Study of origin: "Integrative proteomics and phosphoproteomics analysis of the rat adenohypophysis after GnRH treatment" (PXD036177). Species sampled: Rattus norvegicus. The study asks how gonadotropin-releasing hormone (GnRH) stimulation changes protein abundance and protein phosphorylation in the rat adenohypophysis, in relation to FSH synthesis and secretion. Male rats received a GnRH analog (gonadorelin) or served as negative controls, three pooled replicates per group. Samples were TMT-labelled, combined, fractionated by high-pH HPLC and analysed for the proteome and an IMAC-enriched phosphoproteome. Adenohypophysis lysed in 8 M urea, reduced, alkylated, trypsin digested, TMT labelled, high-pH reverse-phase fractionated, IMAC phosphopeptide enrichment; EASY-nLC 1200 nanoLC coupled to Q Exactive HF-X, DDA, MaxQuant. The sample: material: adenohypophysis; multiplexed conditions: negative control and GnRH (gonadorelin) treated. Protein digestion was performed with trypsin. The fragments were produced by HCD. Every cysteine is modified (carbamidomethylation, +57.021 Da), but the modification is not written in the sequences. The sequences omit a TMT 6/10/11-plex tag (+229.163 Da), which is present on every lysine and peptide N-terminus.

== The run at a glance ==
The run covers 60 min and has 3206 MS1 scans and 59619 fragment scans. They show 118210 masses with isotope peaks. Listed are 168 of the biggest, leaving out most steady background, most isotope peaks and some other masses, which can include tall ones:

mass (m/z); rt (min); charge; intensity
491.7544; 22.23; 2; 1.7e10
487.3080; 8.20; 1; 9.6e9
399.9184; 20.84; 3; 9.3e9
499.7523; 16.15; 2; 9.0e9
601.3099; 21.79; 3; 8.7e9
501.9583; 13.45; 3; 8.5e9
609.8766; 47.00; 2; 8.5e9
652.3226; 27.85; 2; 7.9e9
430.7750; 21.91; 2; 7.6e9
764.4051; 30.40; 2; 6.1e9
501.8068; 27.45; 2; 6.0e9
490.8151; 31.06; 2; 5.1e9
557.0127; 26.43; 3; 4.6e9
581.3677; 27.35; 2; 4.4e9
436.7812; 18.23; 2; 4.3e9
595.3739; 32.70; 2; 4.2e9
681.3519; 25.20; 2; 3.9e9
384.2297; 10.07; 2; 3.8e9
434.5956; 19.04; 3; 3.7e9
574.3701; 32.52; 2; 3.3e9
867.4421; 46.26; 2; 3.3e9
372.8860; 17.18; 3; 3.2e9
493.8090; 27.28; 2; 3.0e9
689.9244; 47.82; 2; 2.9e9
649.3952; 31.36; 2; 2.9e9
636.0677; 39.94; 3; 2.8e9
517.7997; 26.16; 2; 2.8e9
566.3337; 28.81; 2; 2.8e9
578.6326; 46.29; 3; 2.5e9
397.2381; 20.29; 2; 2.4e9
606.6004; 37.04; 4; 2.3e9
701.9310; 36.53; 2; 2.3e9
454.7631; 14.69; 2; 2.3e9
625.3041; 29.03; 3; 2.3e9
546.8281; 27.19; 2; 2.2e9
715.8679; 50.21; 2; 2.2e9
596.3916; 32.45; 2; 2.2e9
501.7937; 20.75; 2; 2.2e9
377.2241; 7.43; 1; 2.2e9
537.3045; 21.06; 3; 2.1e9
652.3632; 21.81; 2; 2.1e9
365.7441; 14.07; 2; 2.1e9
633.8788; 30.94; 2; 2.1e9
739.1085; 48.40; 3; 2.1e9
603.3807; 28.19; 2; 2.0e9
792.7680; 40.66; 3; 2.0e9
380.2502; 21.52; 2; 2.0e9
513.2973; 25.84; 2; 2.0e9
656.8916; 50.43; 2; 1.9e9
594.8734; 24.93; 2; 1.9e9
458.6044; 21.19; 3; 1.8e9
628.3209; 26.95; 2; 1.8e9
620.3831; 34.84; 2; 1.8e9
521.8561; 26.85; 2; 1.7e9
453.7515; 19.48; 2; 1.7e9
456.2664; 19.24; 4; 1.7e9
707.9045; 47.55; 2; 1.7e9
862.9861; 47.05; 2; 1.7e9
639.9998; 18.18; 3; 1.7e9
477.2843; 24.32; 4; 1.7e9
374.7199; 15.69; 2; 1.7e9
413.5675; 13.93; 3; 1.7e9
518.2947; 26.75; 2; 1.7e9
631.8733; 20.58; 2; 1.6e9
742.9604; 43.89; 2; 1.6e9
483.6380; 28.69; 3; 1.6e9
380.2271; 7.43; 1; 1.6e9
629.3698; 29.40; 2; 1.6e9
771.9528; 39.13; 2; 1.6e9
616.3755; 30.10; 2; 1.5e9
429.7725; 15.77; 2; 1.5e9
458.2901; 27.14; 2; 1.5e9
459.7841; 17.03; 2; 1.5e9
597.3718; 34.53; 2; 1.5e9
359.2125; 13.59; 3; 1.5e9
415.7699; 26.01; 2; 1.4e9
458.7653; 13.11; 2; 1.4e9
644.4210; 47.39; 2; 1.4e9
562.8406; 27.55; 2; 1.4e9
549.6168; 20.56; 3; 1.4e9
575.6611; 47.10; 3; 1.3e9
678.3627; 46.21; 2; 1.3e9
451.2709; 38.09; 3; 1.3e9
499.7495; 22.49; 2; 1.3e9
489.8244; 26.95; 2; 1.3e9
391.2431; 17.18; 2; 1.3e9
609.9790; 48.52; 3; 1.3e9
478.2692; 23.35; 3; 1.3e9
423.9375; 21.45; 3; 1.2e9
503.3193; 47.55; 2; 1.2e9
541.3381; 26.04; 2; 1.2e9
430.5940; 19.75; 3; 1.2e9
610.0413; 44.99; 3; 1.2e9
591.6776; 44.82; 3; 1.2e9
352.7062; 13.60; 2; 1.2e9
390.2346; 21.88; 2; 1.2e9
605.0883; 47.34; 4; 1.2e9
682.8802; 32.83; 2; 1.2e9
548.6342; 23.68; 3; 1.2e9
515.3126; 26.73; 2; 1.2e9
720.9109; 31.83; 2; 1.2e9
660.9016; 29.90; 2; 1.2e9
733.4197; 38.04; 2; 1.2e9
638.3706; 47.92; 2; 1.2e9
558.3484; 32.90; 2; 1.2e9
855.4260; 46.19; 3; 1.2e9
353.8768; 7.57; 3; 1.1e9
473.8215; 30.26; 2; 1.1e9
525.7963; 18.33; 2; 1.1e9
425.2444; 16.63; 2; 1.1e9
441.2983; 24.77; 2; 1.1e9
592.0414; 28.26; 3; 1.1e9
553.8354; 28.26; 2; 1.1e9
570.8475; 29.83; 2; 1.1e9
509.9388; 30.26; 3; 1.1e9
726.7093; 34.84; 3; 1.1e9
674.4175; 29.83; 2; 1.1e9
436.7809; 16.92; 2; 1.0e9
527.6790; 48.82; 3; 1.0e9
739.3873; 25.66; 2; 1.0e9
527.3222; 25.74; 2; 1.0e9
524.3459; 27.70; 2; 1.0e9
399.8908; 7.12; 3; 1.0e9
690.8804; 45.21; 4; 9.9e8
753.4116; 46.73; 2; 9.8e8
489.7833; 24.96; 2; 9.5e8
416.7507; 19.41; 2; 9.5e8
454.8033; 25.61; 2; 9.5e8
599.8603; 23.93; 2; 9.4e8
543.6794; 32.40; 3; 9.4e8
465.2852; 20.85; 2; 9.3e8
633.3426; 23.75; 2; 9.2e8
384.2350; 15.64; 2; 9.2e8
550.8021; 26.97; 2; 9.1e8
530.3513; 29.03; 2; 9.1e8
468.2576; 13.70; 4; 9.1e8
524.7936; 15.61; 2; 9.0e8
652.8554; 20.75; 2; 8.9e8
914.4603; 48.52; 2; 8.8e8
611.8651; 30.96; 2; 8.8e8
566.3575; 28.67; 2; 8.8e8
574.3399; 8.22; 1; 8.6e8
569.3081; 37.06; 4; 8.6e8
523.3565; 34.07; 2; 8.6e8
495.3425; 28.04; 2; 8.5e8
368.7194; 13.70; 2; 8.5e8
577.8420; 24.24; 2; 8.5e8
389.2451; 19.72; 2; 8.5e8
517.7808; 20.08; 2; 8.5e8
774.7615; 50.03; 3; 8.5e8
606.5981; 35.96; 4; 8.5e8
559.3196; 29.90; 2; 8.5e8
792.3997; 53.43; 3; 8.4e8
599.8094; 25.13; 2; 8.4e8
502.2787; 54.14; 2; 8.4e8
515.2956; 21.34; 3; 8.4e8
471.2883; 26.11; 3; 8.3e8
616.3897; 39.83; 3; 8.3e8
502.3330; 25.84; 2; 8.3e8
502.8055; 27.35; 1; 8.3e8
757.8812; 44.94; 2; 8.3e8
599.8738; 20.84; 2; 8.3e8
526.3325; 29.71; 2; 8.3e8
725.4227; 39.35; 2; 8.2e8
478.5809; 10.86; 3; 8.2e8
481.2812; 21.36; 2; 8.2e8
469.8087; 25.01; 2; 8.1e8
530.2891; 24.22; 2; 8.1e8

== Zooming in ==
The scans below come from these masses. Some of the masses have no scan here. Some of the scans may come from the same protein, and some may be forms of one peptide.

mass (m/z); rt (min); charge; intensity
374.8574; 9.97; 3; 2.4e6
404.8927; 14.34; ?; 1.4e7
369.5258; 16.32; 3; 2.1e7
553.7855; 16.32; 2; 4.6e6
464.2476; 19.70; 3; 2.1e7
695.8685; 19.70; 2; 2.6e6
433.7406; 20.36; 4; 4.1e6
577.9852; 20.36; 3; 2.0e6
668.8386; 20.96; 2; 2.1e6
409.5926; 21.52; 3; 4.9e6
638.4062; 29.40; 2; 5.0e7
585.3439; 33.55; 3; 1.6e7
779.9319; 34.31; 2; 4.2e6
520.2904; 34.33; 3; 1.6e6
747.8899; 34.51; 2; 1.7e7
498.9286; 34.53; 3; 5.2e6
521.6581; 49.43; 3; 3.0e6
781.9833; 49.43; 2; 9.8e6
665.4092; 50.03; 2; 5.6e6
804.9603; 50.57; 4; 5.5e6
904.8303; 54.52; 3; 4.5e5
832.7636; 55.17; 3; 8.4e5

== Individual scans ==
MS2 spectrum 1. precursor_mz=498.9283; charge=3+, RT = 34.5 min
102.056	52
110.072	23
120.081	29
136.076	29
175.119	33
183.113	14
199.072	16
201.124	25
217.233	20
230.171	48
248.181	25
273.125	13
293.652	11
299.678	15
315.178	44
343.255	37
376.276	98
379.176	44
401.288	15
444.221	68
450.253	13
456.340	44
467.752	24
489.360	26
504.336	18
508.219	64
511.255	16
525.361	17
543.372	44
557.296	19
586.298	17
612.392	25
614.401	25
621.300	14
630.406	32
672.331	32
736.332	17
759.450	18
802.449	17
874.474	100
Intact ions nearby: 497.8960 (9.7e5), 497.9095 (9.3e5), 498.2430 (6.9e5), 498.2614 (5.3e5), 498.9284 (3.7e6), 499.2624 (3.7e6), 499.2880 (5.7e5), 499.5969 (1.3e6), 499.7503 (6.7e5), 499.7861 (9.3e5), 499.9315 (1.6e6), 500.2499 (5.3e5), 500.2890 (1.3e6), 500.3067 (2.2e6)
Shortlist:
1) LLSSEDIEGM[+15.9949]R, almost certain, 99%
Peak annotations: 102.056 [Imm-E], 175.119 [y1], 230.171 [tag ion], 315.178 [y3-64], 343.255 [b1], 379.176 [y3], 444.221 [y4-64], 456.340 [b2], 508.219 [y4], 525.361 [b3-18], 543.372 [b3], 612.392 [b4-18], 621.300 [y5], 630.406 [b4], 672.331 [y6-64], 736.332 [y6], 759.450 [b5], 874.474 [b6]

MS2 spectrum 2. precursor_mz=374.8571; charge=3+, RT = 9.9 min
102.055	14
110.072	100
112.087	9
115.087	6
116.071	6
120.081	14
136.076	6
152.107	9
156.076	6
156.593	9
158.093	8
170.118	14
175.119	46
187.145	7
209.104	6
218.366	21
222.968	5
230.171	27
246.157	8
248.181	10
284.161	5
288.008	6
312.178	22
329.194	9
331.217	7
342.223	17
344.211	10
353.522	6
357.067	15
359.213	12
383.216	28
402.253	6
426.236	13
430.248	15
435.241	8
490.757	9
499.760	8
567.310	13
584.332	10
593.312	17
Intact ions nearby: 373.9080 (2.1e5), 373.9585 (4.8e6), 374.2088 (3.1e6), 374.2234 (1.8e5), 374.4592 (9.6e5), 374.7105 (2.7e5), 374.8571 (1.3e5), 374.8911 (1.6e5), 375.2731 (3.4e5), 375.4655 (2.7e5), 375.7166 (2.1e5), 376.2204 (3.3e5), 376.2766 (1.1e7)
Shortlist:
1) TFDHM[+15.9949]AR, highly likely, 90%
Peak annotations: 110.072 [Imm-H], 112.087 [Imm-R-17], 120.081 [Imm-F], 158.093 [y1-17], 175.119 [y1], 230.171 [tag ion], 246.157 [y2], 329.194 [y3-64], 331.217 [b1], 353.522 [precursor-64^3+], 593.312 [b3]

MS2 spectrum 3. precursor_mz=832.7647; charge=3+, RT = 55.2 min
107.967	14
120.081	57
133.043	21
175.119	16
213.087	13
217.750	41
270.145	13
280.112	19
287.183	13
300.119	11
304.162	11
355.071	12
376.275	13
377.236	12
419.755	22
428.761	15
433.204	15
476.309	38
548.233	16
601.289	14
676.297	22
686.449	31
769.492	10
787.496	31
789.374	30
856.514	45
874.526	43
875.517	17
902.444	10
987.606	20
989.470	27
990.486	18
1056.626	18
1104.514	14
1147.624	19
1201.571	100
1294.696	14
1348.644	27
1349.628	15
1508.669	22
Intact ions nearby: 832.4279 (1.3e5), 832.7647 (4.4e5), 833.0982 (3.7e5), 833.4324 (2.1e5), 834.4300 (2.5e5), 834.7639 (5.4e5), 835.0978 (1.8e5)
Shortlist:
1) FVPLTSICFPDSLLQDEER with an M+1 precursor, almost certain, 99%
Peak annotations: 120.081 [Imm-F], 133.043 [Imm-C(cam)], 175.119 [y1], 213.087 [int(PD)], 300.119 [int(PDS)], 304.162 [y2], 377.236 [b1], 433.204 [y3], 476.309 [b2], 548.233 [y4], 601.289 [y10^2+], 676.297 [y5], 686.449 [b4], 769.492 [b5-18], 787.496 [b5], 789.374 [y6], 856.514 [b6-18], 874.526 [b6], 902.444 [y7], 987.606 [b7], 989.470 [y8], 1104.514 [y9], 1147.624 [b8], 1201.571 [y10], 1294.696 [b9], 1348.644 [y11], 1508.669 [y12]

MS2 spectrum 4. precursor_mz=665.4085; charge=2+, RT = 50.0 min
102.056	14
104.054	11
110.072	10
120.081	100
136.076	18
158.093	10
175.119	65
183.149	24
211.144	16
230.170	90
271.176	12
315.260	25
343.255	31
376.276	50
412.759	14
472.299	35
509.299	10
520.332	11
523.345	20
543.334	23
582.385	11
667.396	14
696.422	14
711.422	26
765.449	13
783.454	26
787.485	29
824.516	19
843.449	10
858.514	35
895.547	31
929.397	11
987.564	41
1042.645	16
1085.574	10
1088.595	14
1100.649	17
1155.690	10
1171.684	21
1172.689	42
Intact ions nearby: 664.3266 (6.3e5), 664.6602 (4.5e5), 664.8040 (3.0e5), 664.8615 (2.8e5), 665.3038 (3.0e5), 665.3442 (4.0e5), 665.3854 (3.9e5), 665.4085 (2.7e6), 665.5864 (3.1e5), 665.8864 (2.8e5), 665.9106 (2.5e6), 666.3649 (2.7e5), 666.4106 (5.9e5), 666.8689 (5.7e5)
Shortlist:
1) IEAPALAFLR, almost certain, 99%
Peak annotations: 102.056 [Imm-E], 120.081 [Imm-F], 158.093 [y1-17], 175.119 [y1], 230.170 [tag ion], 271.176 [y2-17], 315.260 [a1], 343.255 [b1], 472.299 [b2], 543.334 [b3], 711.422 [b5], 787.485 [y7], 824.516 [b6], 858.514 [y8], 895.547 [b7], 987.564 [y9], 1155.690 [b9]

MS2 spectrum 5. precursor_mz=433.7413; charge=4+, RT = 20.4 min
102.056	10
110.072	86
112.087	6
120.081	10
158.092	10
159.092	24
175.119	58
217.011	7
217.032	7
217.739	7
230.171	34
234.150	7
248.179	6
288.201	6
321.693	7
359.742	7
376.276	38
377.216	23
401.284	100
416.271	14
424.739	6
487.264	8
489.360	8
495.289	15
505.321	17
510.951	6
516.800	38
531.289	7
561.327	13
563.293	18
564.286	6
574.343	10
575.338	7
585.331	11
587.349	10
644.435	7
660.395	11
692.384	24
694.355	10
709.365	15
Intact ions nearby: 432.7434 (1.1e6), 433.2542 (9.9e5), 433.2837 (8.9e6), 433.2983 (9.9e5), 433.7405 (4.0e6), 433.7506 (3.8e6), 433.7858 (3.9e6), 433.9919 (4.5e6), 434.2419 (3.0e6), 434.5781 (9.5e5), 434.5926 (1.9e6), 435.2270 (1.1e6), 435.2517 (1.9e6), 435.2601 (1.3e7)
Shortlist:
1) ICKGDHWTTR, highly likely, 90%
Peak annotations: 110.072 [Imm-H], 112.087 [Imm-R-17], 158.092 [y1-17], 159.092 [Imm-W], 175.119 [y1], 230.171 [tag ion], 377.216 [y3], 516.800 [b5^2+], 563.293 [y4], 585.331 [b6^2+]

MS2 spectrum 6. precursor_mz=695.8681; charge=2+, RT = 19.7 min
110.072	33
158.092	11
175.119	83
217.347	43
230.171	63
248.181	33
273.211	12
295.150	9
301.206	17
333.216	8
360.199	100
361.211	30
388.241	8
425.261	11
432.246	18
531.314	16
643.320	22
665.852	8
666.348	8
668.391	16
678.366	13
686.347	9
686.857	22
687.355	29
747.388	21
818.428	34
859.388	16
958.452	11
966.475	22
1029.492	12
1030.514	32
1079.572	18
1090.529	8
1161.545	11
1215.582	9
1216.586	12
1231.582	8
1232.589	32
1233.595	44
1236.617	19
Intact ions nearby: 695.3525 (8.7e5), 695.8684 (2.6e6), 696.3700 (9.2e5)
Shortlist:
1) ASFTNSELHR, almost certain, 99%
Peak annotations: 110.072 [Imm-H], 158.092 [y1-17], 175.119 [y1], 230.171 [tag ion], 273.211 [a1], 295.150 [y2-17], 301.206 [b1], 388.241 [b2], 425.261 [y3], 686.857 [precursor-18^2+], 687.355 [precursor-17^2+], 966.475 [b7], 1090.529 [y9]

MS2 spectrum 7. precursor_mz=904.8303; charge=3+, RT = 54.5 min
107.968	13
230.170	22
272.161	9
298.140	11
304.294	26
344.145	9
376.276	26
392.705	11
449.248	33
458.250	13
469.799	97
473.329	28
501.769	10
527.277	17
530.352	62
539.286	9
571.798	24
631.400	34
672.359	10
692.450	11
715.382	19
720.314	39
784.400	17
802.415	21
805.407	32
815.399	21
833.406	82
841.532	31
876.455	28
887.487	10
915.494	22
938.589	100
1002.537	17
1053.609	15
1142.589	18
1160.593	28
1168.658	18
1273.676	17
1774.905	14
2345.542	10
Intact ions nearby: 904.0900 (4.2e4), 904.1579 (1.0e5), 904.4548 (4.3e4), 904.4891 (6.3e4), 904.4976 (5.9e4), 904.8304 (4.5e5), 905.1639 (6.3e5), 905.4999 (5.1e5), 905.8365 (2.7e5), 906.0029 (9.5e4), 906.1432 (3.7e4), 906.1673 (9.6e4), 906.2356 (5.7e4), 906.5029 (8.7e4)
Shortlist:
1) DLQESISSAISALDDPPLTGPK, almost certain, 99%
Peak annotations: 230.170 [tag ion], 272.161 [int(SAI)], 344.145 [int(LDD)], 376.276 [y1], 469.799 [y7^2+], 473.329 [y2], 530.352 [y3], 631.400 [y4], 715.382 [b4], 784.400 [b5-18], 802.415 [b5], 841.532 [y6], 915.494 [b6], 938.589 [y7], 1002.537 [b7], 1053.609 [y8], 1142.589 [b9-18], 1160.593 [b9], 1168.658 [y9], 1273.676 [b10], 1774.905 [b15]

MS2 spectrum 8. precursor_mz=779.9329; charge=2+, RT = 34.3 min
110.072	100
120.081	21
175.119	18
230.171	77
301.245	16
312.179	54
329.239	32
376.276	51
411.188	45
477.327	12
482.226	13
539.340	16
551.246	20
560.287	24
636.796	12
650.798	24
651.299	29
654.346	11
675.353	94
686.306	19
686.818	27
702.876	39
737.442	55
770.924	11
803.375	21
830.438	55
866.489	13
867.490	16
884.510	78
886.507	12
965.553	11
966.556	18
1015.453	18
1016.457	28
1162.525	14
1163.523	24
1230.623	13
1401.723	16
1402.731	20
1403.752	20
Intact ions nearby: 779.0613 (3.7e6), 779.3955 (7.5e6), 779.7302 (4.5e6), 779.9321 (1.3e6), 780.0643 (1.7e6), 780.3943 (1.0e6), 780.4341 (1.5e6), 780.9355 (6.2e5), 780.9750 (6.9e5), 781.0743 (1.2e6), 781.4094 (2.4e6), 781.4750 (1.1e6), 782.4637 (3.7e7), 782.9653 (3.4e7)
Shortlist:
1) VSSGDPTFYK, highly likely, 90%
Peak annotations: 120.081 [Imm-F], 230.171 [tag ion], 301.245 [a1], 329.239 [b1], 376.276 [y1], 539.340 [y2], 675.353 [b5], 770.924 [precursor-18^2+], 867.490 [y5-17], 884.510 [y5], 1230.623 [y9]

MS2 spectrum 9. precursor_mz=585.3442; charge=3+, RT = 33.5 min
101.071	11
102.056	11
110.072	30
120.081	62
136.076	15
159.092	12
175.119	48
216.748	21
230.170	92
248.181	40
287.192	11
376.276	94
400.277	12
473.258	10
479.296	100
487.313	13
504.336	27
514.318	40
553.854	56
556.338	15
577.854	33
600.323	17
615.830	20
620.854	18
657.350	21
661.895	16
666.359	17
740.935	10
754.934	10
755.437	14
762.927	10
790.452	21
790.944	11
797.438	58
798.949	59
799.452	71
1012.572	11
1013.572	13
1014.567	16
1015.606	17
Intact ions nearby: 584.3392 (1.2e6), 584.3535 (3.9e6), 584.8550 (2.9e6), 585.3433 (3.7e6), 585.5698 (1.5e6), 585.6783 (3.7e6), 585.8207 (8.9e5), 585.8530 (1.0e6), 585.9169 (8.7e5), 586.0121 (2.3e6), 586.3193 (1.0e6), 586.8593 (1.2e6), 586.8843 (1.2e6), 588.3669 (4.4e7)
Shortlist:
1) GINPADKPAWAR, almost certain, 99%
Peak annotations: 159.092 [Imm-W], 175.119 [y1], 230.170 [tag ion], 287.192 [b1], 400.277 [b2], 479.296 [y6^2+], 514.318 [b3], 577.854 [b7^2+], 600.323 [y5], 620.854 [y9^2+], 661.895 [b9^2+], 754.934 [b10^2+], 755.437 [b10^2+ isotope], 790.452 [b11^2+], 797.438 [b6]

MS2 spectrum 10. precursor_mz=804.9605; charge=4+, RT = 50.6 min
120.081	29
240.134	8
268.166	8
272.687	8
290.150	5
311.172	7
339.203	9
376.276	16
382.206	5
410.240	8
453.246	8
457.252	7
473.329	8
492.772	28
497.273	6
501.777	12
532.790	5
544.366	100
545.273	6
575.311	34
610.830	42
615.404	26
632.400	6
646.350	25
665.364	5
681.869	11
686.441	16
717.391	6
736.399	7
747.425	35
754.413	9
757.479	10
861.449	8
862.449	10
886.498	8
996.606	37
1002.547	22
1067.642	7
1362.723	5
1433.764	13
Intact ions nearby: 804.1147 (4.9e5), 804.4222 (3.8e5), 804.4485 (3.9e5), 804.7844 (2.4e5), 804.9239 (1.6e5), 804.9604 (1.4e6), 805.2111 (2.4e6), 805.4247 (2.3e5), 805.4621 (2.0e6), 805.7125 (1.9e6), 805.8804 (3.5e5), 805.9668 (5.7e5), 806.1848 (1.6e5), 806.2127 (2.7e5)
Shortlist: not identified

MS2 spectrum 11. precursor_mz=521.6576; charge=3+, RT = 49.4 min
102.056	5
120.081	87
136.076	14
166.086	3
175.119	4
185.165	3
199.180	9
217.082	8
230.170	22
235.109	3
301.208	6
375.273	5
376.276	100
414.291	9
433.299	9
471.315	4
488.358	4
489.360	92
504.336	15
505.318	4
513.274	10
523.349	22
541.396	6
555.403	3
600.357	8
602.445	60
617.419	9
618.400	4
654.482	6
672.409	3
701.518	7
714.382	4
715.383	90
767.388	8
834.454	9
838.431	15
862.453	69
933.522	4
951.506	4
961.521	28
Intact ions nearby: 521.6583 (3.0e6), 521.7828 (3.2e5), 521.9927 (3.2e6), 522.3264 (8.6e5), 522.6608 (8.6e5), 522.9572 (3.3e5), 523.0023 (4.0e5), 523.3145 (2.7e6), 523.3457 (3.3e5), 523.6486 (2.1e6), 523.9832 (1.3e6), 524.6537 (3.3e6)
Shortlist:
1) AIGEDFVLLK, almost certain, 99%
Peak annotations: 102.056 [Imm-E], 120.081 [Imm-F], 230.170 [tag ion], 301.208 [b1], 376.276 [y1], 414.291 [b2], 471.315 [b3], 489.360 [y2], 600.357 [b4], 602.445 [y3], 701.518 [y4], 715.383 [b5], 834.454 [a6], 862.453 [b6], 933.522 [a7], 961.521 [b7]

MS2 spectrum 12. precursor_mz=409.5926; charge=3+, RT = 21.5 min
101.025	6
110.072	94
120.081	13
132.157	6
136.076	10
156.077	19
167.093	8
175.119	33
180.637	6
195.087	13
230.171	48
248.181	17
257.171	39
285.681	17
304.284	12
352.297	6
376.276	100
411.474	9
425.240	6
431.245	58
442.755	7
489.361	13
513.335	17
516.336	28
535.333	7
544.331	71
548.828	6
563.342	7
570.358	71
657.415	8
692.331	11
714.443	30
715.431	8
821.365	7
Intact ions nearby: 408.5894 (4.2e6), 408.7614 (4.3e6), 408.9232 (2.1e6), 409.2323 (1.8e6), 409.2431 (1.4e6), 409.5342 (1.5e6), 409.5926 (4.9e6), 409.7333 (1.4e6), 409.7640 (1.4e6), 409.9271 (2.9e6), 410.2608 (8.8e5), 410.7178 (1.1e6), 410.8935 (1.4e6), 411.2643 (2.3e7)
Shortlist:
1) SNLLGHK, highly likely, 95%
Peak annotations: 110.072 [Imm-H], 167.093 [int(GH-28)], 195.087 [int(GH)], 230.171 [tag ion], 257.171 [y2^2+], 285.681 [y3^2+], 376.276 [y1], 431.245 [b2], 513.335 [y2], 516.336 [a3], 544.331 [b3], 570.358 [y3], 657.415 [b4], 714.443 [b5]

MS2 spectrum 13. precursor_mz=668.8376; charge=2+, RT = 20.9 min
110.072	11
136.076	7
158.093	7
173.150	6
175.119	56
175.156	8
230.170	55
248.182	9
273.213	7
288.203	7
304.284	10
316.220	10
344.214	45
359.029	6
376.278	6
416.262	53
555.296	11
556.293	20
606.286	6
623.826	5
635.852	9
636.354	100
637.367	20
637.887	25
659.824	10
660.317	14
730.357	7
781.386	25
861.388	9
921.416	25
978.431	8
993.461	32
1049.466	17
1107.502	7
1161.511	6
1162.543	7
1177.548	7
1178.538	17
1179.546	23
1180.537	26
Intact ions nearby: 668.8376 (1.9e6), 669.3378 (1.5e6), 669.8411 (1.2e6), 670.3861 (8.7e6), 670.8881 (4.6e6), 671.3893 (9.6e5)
Shortlist:
1) NPDSYN[+0.9840]GAIR, almost certain, 99%
Peak annotations: 136.076 [Imm-Y], 158.093 [y1-17], 175.119 [y1], 230.170 [tag ion], 288.203 [y2], 316.220 [a1], 344.214 [b1], 416.262 [y4], 556.293 [b3], 781.386 [y7], 921.416 [b6], 978.431 [b7], 993.461 [y9], 1049.466 [b8]

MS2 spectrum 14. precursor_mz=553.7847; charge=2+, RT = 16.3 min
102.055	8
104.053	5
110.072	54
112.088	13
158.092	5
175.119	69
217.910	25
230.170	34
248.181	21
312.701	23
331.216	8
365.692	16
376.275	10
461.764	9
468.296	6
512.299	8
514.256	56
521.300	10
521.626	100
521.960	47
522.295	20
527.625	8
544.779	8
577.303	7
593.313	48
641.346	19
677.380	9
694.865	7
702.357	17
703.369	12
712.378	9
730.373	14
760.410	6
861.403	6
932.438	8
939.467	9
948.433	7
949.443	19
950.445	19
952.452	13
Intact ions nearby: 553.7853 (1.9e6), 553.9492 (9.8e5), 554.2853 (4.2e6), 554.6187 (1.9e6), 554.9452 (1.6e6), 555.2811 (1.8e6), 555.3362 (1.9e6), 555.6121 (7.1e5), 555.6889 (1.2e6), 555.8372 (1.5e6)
Relative to scan 2, the neutral mass is about 15.99 Da lighter. Recurring here: that scan's b1, b3 and y1.
Shortlist:
1) TFDHMAR, highly likely, 95%
Peak annotations: 104.053 [Imm-M], 110.072 [Imm-H], 112.088 [Imm-R-17], 158.092 [y1-17], 175.119 [y1], 230.170 [tag ion], 331.216 [b1], 365.692 [b4^2+], 514.256 [y4], 544.779 [precursor-18^2+], 593.313 [b3], 730.373 [b4], 861.403 [b5], 932.438 [b6]

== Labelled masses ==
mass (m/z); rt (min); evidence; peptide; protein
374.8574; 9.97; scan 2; TFDHM[+15.9949]AR; Nudcd3
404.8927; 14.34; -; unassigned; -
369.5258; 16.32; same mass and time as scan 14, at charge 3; TFDHMAR; Nudcd3
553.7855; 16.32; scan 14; TFDHMAR; Nudcd3
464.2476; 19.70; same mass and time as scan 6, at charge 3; ASFTNSELHR; Ptpn23
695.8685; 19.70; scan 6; ASFTNSELHR; Ptpn23
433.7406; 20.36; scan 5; ICKGDHWTTR; Eif3g
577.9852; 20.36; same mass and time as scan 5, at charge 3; ICKGDHWTTR; Eif3g
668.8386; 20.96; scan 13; NPDSYN[+0.9840]GAIR; Nudcd3
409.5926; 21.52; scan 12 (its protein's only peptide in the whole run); SNLLGHK; Usp8 (rests on one peptide)
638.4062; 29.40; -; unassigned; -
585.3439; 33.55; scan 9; GINPADKPAWAR; Mink1
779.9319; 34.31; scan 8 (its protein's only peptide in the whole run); VSSGDPTFYK; Pdcd2l (rests on one peptide)
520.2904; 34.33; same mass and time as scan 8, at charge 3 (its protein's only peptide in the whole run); VSSGDPTFYK; Pdcd2l (rests on one peptide)
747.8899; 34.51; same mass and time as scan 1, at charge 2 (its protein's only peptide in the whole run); LLSSEDIEGM[+15.9949]R; Metap1 (rests on one peptide)
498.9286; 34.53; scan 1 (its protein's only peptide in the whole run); LLSSEDIEGM[+15.9949]R; Metap1 (rests on one peptide)
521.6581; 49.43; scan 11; AIGEDFVLLK; a variant or close relative of Mink1
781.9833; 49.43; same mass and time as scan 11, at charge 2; AIGEDFVLLK; a variant or close relative of Mink1
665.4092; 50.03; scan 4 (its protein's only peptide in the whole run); IEAPALAFLR; Lrrc8a (rests on one peptide)
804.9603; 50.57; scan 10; unassigned; -
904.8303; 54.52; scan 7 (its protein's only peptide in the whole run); DLQESISSAISALDDPPLTGPK; Prr12 (rests on one peptide)
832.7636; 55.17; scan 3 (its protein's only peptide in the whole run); FVPLTSICFPDSLLQDEER with an M+1 precursor; Prr12 (rests on one peptide)

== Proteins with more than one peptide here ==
- Scans 2, 13 and 14: 2 peptides of NudC domain containing 3 (Nudcd3, A0A8I6A4I4). These scans cover residues 68-74 and 180-189 of its 363 residues.
- Scans 3 and 7: 2 peptides of Proline rich 12 (Prr12, A0A0G2K5M6). These scans cover residues 921-939 and 1387-1408 of its 2032 residues.
- Scans 9 and 11: 2 peptides of Misshapen-like kinase 1 (Mink1, F1LP90) or of its close relatives.